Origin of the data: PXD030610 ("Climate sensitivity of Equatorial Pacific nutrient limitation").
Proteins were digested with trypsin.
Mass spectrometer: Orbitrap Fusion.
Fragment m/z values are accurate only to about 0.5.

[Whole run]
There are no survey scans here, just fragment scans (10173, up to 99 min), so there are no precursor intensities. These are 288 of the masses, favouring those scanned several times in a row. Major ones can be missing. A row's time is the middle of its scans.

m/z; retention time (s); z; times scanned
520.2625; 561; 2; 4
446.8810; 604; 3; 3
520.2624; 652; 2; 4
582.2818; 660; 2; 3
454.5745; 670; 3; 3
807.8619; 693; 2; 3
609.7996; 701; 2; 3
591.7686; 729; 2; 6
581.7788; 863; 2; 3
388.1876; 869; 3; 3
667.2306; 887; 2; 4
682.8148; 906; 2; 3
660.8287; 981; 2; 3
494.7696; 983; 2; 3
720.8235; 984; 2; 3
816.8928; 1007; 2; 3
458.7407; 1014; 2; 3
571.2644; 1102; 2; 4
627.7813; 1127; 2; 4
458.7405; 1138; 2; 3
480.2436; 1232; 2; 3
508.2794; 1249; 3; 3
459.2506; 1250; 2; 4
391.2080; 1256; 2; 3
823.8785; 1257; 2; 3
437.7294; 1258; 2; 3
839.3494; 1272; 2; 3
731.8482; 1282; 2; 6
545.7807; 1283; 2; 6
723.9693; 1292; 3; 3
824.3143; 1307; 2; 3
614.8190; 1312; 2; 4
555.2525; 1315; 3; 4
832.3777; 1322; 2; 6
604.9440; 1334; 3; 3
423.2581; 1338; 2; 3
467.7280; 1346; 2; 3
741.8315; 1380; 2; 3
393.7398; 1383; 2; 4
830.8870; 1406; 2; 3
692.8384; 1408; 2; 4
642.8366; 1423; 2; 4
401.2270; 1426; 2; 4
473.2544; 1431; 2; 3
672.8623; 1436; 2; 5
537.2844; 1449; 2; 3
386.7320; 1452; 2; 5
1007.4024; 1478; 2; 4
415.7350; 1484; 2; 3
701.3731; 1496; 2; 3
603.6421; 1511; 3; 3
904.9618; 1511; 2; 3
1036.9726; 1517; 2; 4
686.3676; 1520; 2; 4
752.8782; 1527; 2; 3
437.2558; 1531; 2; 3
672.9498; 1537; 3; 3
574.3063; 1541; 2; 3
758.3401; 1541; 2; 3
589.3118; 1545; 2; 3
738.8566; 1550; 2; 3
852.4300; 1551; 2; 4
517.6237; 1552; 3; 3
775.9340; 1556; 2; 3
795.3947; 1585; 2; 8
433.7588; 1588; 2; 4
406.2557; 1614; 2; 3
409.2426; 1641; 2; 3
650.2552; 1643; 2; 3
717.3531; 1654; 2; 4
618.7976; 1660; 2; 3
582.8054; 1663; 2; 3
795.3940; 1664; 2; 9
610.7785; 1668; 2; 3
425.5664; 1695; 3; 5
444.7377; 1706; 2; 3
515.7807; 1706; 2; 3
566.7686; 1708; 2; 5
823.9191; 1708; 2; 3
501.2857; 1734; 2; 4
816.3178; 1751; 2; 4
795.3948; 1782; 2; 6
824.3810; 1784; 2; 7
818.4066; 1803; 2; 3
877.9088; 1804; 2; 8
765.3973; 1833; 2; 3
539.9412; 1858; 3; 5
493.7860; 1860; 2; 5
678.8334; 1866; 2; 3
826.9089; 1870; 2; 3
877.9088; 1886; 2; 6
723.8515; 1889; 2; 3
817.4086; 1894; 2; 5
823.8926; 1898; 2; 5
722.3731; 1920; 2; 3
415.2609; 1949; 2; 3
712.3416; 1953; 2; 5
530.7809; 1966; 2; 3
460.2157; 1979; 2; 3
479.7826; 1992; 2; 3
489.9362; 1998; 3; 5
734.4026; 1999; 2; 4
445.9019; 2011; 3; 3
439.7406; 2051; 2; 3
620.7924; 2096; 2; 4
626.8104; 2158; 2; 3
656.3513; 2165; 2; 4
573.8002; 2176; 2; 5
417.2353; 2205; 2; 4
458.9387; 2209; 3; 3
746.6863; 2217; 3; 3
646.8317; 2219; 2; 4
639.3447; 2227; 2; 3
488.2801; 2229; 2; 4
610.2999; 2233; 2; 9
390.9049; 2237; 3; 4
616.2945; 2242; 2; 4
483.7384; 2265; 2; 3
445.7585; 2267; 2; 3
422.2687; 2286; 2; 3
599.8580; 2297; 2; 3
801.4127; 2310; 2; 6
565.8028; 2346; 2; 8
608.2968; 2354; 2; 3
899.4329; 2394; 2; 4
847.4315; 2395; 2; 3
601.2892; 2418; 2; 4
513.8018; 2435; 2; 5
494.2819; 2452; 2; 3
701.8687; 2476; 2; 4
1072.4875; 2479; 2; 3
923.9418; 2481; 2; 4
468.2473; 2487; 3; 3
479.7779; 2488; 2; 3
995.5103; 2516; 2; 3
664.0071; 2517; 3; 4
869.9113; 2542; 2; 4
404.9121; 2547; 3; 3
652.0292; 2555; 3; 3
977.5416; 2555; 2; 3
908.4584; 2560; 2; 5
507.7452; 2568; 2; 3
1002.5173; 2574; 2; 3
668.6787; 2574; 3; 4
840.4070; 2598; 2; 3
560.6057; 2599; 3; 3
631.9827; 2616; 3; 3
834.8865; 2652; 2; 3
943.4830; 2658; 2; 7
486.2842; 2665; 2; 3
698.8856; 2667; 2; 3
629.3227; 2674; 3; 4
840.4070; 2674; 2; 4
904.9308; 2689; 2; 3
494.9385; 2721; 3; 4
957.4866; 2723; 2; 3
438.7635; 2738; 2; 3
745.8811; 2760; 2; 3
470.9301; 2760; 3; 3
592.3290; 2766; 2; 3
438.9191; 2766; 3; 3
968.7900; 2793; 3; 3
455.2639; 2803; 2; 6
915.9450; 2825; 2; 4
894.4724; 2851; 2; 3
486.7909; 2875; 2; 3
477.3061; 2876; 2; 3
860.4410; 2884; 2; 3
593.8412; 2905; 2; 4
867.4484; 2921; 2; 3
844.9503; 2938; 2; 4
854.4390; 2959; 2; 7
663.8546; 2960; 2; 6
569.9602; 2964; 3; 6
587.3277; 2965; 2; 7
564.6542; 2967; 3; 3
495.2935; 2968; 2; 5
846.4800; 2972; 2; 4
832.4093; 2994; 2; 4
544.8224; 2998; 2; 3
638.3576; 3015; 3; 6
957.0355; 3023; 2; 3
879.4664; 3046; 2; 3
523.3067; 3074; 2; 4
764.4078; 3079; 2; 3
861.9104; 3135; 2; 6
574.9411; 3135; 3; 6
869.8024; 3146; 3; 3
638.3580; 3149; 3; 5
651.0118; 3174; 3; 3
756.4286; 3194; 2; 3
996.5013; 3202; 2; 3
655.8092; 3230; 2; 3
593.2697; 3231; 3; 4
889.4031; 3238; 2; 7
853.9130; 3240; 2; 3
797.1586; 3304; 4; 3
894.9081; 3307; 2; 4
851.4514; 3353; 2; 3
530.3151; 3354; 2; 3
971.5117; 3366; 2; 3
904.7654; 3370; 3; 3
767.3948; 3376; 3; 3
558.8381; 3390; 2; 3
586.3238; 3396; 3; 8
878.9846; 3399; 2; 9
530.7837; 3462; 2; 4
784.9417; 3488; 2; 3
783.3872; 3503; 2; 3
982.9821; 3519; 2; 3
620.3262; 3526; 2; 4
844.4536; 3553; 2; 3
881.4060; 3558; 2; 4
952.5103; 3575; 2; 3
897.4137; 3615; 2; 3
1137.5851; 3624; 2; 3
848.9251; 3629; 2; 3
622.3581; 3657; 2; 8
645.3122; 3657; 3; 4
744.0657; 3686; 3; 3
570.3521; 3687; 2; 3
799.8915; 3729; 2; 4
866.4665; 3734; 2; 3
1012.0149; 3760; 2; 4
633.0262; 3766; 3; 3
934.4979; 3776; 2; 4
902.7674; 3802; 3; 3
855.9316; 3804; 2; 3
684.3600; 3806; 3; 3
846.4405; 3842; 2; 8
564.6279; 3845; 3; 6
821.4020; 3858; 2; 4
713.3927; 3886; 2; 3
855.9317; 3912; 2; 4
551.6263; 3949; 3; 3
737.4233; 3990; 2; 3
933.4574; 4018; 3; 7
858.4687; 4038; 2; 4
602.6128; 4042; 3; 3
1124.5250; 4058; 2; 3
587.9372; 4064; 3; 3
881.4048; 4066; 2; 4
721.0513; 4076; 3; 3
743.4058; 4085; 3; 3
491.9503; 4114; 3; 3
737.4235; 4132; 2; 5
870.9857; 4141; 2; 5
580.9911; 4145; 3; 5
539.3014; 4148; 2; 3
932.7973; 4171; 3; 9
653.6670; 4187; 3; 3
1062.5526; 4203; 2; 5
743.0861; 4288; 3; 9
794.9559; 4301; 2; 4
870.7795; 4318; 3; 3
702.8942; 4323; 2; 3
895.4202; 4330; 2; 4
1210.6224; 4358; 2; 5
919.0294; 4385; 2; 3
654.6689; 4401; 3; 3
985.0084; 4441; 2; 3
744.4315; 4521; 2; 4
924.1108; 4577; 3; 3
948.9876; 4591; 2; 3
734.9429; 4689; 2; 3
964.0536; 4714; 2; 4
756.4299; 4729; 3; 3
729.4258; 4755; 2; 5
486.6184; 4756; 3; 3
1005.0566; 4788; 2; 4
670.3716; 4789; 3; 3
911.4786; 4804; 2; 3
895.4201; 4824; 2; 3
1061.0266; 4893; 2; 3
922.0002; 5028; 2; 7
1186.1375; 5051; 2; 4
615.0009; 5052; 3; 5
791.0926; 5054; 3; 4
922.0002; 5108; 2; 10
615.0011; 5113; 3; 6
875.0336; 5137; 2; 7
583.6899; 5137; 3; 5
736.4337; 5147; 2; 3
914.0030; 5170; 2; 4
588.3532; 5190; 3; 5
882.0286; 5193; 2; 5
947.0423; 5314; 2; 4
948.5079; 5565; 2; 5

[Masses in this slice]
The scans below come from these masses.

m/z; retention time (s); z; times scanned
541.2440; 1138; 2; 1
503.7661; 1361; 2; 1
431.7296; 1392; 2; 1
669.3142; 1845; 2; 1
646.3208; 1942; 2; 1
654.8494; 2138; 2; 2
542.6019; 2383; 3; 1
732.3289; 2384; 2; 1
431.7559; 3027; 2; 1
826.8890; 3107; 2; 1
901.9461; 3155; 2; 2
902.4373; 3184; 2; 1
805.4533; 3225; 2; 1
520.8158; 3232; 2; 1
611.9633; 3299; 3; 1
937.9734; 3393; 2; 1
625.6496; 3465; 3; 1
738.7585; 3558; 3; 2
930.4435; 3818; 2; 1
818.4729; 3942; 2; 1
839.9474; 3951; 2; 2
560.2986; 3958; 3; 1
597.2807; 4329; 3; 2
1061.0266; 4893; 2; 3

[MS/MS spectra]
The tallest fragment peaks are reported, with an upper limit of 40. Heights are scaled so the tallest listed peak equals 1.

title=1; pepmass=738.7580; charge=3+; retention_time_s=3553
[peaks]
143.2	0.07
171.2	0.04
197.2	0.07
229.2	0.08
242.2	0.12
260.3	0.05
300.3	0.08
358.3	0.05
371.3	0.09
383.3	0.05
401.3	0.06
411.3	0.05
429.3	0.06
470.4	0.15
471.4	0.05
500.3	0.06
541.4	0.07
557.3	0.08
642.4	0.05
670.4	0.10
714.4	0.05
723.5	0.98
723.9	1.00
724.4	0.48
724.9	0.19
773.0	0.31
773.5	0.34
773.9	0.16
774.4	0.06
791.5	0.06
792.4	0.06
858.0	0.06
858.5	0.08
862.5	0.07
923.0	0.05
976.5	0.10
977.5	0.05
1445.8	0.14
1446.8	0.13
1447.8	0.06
Fragment matches: none
Possible sequences: none found

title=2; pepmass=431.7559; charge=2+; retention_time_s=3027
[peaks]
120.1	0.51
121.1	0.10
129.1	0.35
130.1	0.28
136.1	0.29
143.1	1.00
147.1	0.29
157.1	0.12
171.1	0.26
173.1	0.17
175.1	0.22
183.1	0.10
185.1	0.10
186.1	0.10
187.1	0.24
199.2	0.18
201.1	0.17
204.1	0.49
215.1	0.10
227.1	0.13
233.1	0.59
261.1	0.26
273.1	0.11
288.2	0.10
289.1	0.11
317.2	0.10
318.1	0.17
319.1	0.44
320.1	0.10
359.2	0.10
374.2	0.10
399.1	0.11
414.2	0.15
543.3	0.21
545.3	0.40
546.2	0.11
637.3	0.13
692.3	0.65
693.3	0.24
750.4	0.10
Fragment matches: none
Possible sequences: none found

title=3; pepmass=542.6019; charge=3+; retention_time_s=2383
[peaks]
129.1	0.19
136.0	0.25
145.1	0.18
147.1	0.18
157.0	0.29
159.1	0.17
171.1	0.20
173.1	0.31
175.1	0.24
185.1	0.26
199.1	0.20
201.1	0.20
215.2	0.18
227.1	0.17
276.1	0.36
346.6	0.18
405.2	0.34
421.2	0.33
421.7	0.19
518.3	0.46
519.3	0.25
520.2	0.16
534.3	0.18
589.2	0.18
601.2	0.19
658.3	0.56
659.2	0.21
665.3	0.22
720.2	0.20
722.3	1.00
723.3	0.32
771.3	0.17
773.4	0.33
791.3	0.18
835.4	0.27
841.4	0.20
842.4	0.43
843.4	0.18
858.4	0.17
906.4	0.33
Fragment matches: y(1)+ = 175.1; y(2)+ = 276.1; y(3)+ = 405.2; y(4)+ = 518.3; y(5)+ = 665.3; y(6)+ = 722.3; y(7)+ = 835.4; y(8)+ = 906.4; b(2)+ = 173.1; b(7)+ = 720.2; b(8)+ = 791.3; y(1)-H2O+ = 157.0; b(6)-H2O+ = 589.2; b(8)-H2O+ = 773.4; a(2)+ = 145.1; y(6)+ isotope = 723.3
Possible sequences:
1. ATETM(ox)GIALGM(ox)IETR (99%)

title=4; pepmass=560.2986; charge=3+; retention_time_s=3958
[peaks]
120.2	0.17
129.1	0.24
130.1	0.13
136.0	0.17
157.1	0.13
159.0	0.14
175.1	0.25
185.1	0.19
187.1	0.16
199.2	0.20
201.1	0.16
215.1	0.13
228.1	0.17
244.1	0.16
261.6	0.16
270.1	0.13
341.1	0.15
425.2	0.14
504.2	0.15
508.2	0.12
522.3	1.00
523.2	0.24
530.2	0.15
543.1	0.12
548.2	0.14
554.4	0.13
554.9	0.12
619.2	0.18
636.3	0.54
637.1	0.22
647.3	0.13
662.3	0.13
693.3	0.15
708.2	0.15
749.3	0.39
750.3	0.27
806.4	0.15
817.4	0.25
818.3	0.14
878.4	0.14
Fragment matches: y(1)+ = 175.1; y(3)+ = 425.2; y(4)++ = 261.6; y(5)+ = 636.3; y(6)+ = 749.3; b(2)+ = 157.1; b(3)+ = 270.1; b(8)+ = 817.4; y(4)-H2O+ = 504.2; b(13)-H2O++ = 662.3; a(2)+ = 129.1; y(4)+ or b(10)++ = 522.3; immonium F = 120.2; immonium Y = 136.0; y(5)+ isotope = 637.1; b(8)+ isotope = 818.3
Possible sequences:
1. VGLIGDDFILNPSYR (99%)

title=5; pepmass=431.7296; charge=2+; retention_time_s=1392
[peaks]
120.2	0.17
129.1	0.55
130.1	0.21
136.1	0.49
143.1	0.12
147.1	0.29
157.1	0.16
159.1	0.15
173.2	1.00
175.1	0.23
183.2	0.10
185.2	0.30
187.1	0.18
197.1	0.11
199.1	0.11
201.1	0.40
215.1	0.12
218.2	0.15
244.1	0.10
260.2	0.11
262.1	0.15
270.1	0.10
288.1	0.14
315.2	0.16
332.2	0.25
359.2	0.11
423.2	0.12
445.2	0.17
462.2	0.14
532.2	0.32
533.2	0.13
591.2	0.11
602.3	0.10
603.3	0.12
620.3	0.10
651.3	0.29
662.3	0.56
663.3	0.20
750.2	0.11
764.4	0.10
Fragment matches: none
Possible sequences: no confident match

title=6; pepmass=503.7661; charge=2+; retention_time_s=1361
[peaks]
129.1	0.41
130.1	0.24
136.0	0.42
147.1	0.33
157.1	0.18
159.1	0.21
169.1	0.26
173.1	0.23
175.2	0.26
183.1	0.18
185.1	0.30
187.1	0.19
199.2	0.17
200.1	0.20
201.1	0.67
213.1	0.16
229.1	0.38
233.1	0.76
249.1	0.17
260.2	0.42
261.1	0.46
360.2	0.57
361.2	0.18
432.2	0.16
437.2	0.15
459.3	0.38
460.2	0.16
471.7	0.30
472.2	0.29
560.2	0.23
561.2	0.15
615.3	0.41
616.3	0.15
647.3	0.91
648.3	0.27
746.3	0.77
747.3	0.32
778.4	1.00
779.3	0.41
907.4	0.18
Fragment matches: y(1)+ = 147.1; y(2)+ = 260.2; y(4)+ = 432.2; y(6)+ = 560.2; y(7)+ = 647.3; y(8)+ = 746.3; b(2)+ = 261.1; b(3)+ = 360.2; y(1)-H2O+ = 129.1; a(2)+ = 233.1; b(3)+ isotope = 361.2; y(7)+ isotope = 648.3
Possible sequences:
1. M(ox)LVSGAGDIK (95%)

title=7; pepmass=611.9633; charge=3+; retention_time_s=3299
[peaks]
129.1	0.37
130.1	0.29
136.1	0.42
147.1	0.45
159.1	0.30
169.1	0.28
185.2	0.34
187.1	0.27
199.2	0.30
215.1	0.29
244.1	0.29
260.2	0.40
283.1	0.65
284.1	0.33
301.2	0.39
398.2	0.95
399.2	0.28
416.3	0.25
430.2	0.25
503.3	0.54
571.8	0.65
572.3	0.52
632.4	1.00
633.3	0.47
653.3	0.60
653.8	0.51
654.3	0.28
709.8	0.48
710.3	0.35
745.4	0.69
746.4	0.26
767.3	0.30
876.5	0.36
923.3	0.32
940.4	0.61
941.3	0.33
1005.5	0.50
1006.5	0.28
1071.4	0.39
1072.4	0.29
Fragment matches: none
Possible sequences: not identified

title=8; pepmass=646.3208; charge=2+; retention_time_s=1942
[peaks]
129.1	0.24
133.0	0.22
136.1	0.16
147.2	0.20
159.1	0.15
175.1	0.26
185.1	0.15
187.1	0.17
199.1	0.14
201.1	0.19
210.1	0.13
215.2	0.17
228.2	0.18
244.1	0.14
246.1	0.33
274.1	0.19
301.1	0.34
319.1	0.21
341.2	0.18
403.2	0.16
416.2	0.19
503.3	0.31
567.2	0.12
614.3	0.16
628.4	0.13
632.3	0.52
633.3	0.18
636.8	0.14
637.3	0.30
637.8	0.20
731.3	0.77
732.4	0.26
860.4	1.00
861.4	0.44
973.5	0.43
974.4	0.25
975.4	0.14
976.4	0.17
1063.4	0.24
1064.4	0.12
Fragment matches: y(1)+ = 175.1; y(2)+ = 246.1; y(4)+ = 416.2; y(5)+ = 503.3; y(6)+ = 632.3; y(7)+ = 731.3; y(8)+ = 860.4; y(9)+ = 973.5; y(10)++ = 567.2; b(2)+ = 159.1; b(3)+ = 319.1; y(2)-H2O+ = 228.2; y(3)-H2O+ = 341.2; y(6)-H2O+ = 614.3; b(3)-H2O+ = 301.1; precursor-H2O++ = 637.3; y(6)+ isotope = 633.3; y(7)+ isotope = 732.4; y(8)+ isotope = 861.4; y(9)+ isotope = 974.4
Possible sequences:
1. GTC(cam)LEVESGIAR (99%)

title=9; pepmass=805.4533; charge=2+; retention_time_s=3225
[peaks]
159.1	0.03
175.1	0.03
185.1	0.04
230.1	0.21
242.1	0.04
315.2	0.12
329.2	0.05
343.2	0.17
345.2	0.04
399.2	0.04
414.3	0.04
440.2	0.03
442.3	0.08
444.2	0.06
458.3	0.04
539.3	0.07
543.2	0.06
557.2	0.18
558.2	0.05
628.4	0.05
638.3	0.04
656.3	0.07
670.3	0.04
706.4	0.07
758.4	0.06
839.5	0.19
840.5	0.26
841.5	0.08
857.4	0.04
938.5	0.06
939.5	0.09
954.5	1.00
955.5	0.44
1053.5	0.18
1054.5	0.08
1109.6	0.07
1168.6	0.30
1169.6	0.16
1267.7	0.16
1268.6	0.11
Fragment matches: y(1)+ = 175.1; y(3)+ = 345.2; y(4)+ = 444.2; y(9)+ = 954.5; a(5)+ = 557.2; a(6)+ = 628.4; y(9)+ isotope = 955.5
Possible sequences:
1. DLVEQAGKLDPVIGR (65%)
2. TRRRPTDVADPLGR (5%)
Another sequence also explains some of the peaks.

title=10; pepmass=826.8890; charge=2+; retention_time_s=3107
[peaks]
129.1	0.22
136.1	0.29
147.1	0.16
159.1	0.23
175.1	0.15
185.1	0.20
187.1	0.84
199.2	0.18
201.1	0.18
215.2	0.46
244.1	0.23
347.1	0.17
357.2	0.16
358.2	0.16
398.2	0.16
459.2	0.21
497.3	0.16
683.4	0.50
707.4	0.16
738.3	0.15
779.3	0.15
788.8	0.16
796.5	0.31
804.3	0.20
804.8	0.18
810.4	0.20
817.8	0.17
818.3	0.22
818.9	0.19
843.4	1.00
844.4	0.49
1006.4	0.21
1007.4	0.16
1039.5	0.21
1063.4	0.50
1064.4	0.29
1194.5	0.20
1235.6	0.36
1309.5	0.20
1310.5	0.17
Fragment matches: y(1)+ = 147.1; y(3)+ = 347.1; y(7)+ = 843.4; y(8)+ = 1006.4; y(9)+ = 1063.4; y(10)+ = 1194.5; y(11)+ = 1309.5; b(2)+ = 215.2; b(4)+ = 459.2; b(7)+ = 810.4; y(1)-H2O+ = 129.1; a(2)+ = 187.1; precursor-H2O++ = 817.8; immonium Y = 136.1; immonium W = 159.1; y(7)+ isotope = 844.4; y(8)+ isotope = 1007.4; y(9)+ isotope = 1064.4; y(11)+ isotope = 1310.5
Possible sequences:
1. TLEDMGYPNWVAEK (99%)

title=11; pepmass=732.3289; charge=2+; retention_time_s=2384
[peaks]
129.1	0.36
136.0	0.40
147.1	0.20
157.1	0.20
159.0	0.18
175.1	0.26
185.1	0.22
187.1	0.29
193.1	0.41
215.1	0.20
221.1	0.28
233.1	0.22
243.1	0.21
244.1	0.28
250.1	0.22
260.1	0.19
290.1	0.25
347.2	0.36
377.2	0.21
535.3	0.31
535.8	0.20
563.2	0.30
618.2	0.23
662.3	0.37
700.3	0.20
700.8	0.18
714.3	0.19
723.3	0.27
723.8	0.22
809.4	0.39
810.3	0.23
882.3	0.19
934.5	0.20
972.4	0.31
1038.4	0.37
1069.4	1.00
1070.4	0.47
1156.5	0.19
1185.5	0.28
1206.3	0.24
Fragment matches: y(1)+ = 175.1; y(3)+ = 347.2; y(5)+ = 563.2; y(6)+ = 662.3; y(7)+ = 809.4; y(8)+ = 972.4; y(9)+ = 1069.4; y(9)++ = 535.3; y(10)+ = 1156.5; b(2)+ = 221.1; y(1)-H2O+ = 157.1; b(4)-H2O+ = 377.2; a(2)+ = 193.1; y(2)+ or b(3)-H2O+ = 290.1; precursor-H2O++ = 723.3; immonium Y = 136.0; y(7)+ isotope = 810.3; y(9)+ isotope = 1070.4
Possible sequences:
1. GYSSPYFVTDGDR (99%)

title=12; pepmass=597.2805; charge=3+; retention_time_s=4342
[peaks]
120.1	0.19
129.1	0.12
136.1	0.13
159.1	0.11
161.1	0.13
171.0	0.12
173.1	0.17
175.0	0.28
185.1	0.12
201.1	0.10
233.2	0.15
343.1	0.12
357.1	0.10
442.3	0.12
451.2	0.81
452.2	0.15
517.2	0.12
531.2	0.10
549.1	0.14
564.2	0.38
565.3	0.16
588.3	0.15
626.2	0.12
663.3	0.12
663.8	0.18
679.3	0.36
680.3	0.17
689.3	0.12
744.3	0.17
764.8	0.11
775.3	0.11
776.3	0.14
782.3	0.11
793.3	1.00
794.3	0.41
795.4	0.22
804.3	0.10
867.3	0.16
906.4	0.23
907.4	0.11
Fragment matches: y(1)+ = 175.0; y(3)+ = 451.2; y(4)+ = 564.2; y(5)+ = 679.3; y(6)+ = 793.3; y(7)+ = 906.4; b(13)++ = 744.3; y(6)-H2O+ = 775.3; y(6)-NH3+ = 776.3; b(2)-H2O+ = 171.0; a(2)+ = 161.1; y(14)++ or b(8)-NH3+ = 867.3; immonium F = 120.1; y(3)+ isotope = 452.2; y(4)+ isotope = 565.3; y(5)+ isotope = 680.3; y(6)+ isotope = 794.3; y(7)+ isotope = 907.4
Possible sequences:
1. GMSIM(ox)NSFINDIFER (70%)
2. GM(ox)SIMNSFINDIFER (30%)
Positional isomers that this scan does not fully resolve.

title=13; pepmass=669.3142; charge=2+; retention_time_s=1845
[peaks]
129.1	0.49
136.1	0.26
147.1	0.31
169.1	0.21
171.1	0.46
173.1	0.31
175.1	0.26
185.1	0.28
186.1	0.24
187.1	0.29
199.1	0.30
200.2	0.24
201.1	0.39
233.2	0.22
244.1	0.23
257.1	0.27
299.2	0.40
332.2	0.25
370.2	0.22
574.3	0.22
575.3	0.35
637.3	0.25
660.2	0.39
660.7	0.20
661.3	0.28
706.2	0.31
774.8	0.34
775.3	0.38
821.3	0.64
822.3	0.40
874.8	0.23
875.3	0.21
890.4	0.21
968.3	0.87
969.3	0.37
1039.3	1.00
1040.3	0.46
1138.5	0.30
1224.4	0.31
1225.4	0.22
Fragment matches: y(1)+ = 147.1; y(3)+ = 332.2; y(6)+ = 706.2; y(7)+ = 821.3; y(8)+ = 968.3; y(9)+ = 1039.3; y(11)+ = 1224.4; b(2)+ = 171.1; b(3)+ = 299.2; b(4)+ = 370.2; y(1)-H2O+ = 129.1; y(2)-NH3+ = 201.1; precursor-H2O++ = 660.2; y(7)+ isotope = 822.3; y(8)+ isotope = 969.3; y(9)+ isotope = 1040.3; y(11)+ isotope = 1225.4
Possible sequences:
1. IGQAFDNMENAK (99%)

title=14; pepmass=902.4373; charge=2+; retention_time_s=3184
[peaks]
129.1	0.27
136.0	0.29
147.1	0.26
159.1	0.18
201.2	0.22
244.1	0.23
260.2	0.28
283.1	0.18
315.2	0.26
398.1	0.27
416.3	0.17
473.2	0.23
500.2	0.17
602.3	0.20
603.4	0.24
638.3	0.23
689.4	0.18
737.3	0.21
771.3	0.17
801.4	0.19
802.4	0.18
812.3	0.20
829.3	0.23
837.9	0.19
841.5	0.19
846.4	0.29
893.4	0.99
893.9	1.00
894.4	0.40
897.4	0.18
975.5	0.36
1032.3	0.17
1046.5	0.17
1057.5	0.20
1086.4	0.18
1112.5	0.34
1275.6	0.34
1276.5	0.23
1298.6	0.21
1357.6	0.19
Fragment matches: y(1)+ = 147.1; y(2)+ = 260.2; y(4)+ = 416.3; y(5)+ = 473.2; y(6)+ = 602.3; y(8)+ = 846.4; y(9)+ = 975.5; y(10)+ = 1112.5; y(11)+ = 1275.6; y(11)++ = 638.3; y(15)++ = 837.9; b(7)+ = 829.3; y(1)-H2O+ = 129.1; b(3)-H2O+ = 283.1; b(4)-H2O+ = 398.1; b(7)-NH3+ = 812.3; a(2)+ = 159.1; precursor-H2O++ = 893.4; immonium Y = 136.0; y(11)+ isotope = 1276.5
Possible sequences:
1. EGNDLYHEMIEGGVIK (99%)

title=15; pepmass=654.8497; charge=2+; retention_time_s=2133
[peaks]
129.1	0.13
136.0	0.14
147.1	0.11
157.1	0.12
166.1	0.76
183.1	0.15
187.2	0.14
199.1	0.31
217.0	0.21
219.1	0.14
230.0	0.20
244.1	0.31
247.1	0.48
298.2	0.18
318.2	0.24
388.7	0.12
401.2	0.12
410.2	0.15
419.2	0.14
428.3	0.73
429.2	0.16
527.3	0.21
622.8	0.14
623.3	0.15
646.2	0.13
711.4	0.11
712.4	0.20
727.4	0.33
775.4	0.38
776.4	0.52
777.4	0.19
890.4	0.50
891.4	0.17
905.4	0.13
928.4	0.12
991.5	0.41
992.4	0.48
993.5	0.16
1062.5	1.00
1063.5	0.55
Fragment matches: y(1)+ = 147.1; y(2)+ = 244.1; y(4)+ = 428.3; y(7)+ = 727.4; y(8)+ = 890.4; y(9)+ = 991.5; b(3)+ = 318.2; b(4)+ = 419.2; y(1)-H2O+ = 129.1; y(4)-H2O+ = 410.2; y(6)-NH3+ = 623.3; b(4)-H2O+ = 401.2; immonium Y = 136.0; y(4)+ isotope = 429.2; y(8)+ isotope = 891.4
Possible sequences:
1. VMSTYSVIPSPK (95%)

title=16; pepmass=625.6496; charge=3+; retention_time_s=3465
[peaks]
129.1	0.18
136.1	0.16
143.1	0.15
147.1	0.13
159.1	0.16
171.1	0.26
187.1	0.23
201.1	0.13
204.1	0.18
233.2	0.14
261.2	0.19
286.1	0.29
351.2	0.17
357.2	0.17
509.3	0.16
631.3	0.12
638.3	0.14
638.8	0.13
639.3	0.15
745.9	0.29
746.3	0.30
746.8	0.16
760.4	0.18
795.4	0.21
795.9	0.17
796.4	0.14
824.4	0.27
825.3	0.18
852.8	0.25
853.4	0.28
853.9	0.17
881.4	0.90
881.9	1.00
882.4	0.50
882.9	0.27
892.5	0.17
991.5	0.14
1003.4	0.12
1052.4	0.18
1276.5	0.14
Fragment matches: none
Possible sequences: unassigned

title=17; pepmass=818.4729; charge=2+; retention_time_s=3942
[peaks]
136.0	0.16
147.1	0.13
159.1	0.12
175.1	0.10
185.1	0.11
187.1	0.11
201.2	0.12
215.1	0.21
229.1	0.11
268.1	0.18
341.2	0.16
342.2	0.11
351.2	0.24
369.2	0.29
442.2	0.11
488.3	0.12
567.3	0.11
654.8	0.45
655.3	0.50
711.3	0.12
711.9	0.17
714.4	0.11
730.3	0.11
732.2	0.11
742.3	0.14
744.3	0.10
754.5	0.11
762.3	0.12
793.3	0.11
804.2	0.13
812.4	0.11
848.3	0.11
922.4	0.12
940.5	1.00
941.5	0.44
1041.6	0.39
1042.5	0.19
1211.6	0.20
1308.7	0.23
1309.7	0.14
Fragment matches: y(1)+ = 147.1; y(4)+ = 488.3; y(6)+ = 714.4; y(8)+ = 940.5; y(9)+ = 1041.6; y(11)+ = 1211.6; y(12)+ = 1308.7; y(12)++ = 655.3; y(13)++ = 711.3; b(2)+ = 215.1; b(8)+ = 793.3; b(9)+ = 922.4; a(2)+ = 187.1; a(6)+ = 567.3; y(8)+ isotope = 941.5; y(9)+ isotope = 1042.5; y(12)+ isotope = 1309.7
Possible sequences:
1. VDLPGLTPELINNLK (99%)

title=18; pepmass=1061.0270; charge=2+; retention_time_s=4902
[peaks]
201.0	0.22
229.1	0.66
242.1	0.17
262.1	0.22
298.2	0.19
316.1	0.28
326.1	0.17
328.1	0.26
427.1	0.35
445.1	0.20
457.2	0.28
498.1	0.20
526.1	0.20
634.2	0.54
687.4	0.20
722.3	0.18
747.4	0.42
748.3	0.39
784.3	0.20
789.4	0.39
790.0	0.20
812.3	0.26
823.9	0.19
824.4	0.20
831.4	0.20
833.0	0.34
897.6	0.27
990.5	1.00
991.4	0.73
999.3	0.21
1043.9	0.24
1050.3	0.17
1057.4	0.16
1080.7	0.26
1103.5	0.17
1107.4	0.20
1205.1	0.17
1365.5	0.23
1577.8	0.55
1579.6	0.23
Fragment matches: y(2)+ = 262.1; y(6)+ = 634.2; y(7)+ = 747.4; y(10)+ = 990.5; y(13)+ = 1365.5; y(15)+ = 1577.8; y(15)++ = 789.4; y(16)++ = 833.0; y(17)++ = 897.6; b(2)+ = 229.1; b(3)+ = 328.1; b(4)+ = 457.2; y(4)-NH3+ = 445.1; y(16)-H2O++ = 823.9; b(5)-H2O+ = 526.1; a(2)+ = 201.0; y(11)+ or a(10)+ = 1103.5; y(10)+ isotope = 991.4
Possible sequences:
1. VEVESPDDFLGSVIGDLSSR (99%)

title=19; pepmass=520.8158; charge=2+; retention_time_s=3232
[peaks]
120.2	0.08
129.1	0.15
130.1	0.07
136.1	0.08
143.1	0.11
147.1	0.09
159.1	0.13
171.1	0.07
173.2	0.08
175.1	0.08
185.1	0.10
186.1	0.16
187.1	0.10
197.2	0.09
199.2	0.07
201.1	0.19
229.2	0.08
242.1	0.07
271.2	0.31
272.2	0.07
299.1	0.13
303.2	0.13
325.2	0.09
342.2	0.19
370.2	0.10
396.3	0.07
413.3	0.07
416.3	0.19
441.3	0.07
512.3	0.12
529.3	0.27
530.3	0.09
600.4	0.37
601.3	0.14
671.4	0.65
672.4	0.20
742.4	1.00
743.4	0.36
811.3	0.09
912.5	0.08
Fragment matches: none
Possible sequences: no reliable match

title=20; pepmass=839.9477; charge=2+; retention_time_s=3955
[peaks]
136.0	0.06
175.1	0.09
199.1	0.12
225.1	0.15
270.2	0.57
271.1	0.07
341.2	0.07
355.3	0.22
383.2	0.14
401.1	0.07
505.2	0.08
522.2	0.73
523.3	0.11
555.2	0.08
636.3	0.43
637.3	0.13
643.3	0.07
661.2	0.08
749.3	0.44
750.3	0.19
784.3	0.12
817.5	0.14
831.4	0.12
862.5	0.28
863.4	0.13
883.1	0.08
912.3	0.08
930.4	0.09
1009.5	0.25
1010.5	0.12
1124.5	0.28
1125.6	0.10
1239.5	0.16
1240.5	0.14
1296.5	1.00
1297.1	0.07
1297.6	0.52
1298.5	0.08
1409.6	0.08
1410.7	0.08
The same neutral mass as scan 4, in a different charge state and at about the same time. The peaks in common include that scan's b(3)+, b(8)+, y(1)+, y(5)+ and y(6)+.
Fragment matches: y(1)+ = 175.1; y(4)+ = 522.2; y(5)+ = 636.3; y(6)+ = 749.3; y(7)+ = 862.5; y(8)+ = 1009.5; y(9)+ = 1124.5; y(10)+ = 1239.5; y(11)+ = 1296.5; y(12)+ = 1409.6; b(3)+ = 270.2; b(4)+ = 383.2; b(6)+ = 555.2; b(8)+ = 817.5; b(9)+ = 930.4; b(9)-H2O+ = 912.3; a(4)+ = 355.3; y(4)-NH3+ or y(8)++ = 505.2; immonium Y = 136.0; y(4)+ isotope = 523.3; y(5)+ isotope = 637.3; y(6)+ isotope = 750.3; y(7)+ isotope = 863.4; y(8)+ isotope = 1010.5; y(9)+ isotope = 1125.6; y(10)+ isotope = 1240.5; y(12)+ isotope = 1410.7
Possible sequences:
1. VGLIGDDFILNPSYR (99%)

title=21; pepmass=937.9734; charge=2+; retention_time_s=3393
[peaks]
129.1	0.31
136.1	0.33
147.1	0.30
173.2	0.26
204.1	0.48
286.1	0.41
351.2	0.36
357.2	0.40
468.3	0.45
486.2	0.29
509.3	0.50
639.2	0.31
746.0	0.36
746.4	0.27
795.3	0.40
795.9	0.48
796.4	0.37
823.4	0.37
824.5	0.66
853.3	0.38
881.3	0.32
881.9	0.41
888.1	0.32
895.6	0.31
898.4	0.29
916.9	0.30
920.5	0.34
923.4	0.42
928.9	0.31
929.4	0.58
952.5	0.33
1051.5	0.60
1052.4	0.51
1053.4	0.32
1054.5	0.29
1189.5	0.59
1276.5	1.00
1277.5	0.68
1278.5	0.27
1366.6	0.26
Fragment matches: none
Possible sequences: not identified

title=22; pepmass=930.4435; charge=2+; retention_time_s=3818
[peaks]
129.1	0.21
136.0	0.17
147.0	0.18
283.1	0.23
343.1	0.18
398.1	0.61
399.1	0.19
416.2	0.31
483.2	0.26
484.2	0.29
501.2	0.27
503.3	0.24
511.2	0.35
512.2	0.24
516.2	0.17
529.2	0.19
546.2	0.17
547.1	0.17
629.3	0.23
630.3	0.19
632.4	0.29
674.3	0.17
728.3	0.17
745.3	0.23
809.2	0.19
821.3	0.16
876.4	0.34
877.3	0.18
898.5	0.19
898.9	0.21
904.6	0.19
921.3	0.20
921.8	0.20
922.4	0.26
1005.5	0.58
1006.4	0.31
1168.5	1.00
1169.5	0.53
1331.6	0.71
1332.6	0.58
Fragment matches: y(1)+ = 147.0; y(4)+ = 416.2; y(5)+ = 503.3; y(6)+ = 632.4; y(7)+ = 745.3; y(8)+ = 876.4; y(9)+ = 1005.5; y(10)+ = 1168.5; y(11)+ = 1331.6; b(5)+ = 529.2; y(1)-H2O+ = 129.1; y(7)-NH3+ = 728.3; b(3)-H2O+ = 283.1; b(4)-H2O+ = 398.1; b(5)-H2O+ = 511.2; b(6)-H2O+ = 674.3; a(5)+ = 501.2; precursor-H2O++ = 921.3; precursor-NH3++ = 922.4; immonium Y = 136.0; y(8)+ isotope = 877.3; y(9)+ isotope = 1006.4; y(10)+ isotope = 1169.5; y(11)+ isotope = 1332.6
Possible sequences:
1. EGNDLYYEMIESGVIK (90%)
2. EGNDLYYEMIEGSVIK (5%)
These differ by one swap of neighbours.

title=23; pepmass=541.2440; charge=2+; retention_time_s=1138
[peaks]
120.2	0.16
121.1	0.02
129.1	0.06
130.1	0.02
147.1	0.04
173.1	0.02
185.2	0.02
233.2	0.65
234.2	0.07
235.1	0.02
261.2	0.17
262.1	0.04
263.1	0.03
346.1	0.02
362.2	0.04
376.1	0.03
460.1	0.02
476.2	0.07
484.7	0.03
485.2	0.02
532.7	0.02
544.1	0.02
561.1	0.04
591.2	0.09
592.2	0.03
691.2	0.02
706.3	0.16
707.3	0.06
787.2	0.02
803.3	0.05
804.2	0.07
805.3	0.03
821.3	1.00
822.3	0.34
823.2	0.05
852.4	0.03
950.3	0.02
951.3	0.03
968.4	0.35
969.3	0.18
Fragment matches: y(2)+ = 262.1; y(7)+ = 821.3; y(8)+ = 968.4; y(8)++ = 484.7; b(2)+ = 261.2; y(7)-NH3+ = 804.2; y(8)-H2O+ = 950.3; y(8)-NH3+ = 951.3; a(2)+ = 233.2; y(6)+ or b(6)+ = 706.3; y(7)-NH3+ isotope = 805.3; y(7)+ isotope = 822.3; y(8)+ isotope = 969.3
Possible sequences:
1. LM(ox)DVC(cam)ANSR (85%)

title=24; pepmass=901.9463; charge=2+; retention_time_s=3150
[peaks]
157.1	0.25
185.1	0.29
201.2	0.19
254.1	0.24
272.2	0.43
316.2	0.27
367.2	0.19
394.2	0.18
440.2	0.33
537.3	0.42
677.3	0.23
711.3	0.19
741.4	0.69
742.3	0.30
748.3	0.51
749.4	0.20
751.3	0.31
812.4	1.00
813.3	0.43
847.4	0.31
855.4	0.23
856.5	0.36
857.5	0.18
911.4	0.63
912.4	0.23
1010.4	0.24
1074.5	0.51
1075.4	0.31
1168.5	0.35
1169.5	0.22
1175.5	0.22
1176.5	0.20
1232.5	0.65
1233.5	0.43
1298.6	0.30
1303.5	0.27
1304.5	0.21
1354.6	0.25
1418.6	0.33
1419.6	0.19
Fragment matches: y(4)+ = 537.3; y(6)+ = 741.4; y(7)+ = 812.4; y(8)+ = 911.4; y(9)+ = 1074.5; y(10)+ = 1175.5; y(11)+ = 1232.5; y(12)+ = 1303.5; y(13)+ = 1418.6; b(2)+ = 185.1; b(3)+ = 272.2; b(3)-H2O+ = 254.1; b(4)-H2O+ = 367.2; b(8)-H2O+ = 711.3; a(2)+ = 157.1; y(6)+ isotope = 742.3; y(7)+ isotope = 813.3; y(8)+ isotope = 912.4; y(9)+ isotope = 1075.4; y(10)+ isotope = 1176.5; y(11)+ isotope = 1233.5; y(12)+ isotope = 1304.5; y(13)+ isotope = 1419.6
Possible sequences:
1. ALSIDAGTYVAGFSNM(ox)R(me) (85%)

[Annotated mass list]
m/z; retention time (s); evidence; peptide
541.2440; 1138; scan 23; LM(ox)DVC(cam)ANSR
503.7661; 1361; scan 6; M(ox)LVSGAGDIK
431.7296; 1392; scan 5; no label
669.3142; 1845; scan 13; IGQAFDNMENAK
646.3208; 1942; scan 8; GTC(cam)LEVESGIAR
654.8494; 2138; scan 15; VMSTYSVIPSPK
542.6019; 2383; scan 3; ATETM(ox)GIALGM(ox)IETR
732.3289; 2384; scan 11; GYSSPYFVTDGDR
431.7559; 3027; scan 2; no label
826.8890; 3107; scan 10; TLEDMGYPNWVAEK
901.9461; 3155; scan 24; ALSIDAGTYVAGFSNM(ox)R(me)
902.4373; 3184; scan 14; EGNDLYHEMIEGGVIK
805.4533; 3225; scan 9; DLVEQAGKLDPVIGR (uncertain)
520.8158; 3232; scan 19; no label
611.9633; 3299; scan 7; no label
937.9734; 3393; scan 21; no label
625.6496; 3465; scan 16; no label
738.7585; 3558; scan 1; no label
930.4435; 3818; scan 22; EGNDLYYEMIESGVIK
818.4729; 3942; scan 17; VDLPGLTPELINNLK
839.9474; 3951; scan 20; VGLIGDDFILNPSYR
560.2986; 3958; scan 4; VGLIGDDFILNPSYR
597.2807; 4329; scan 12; GMSIM(ox)NSFINDIFER (site uncertain)
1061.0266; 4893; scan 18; VEVESPDDFLGSVIGDLSSR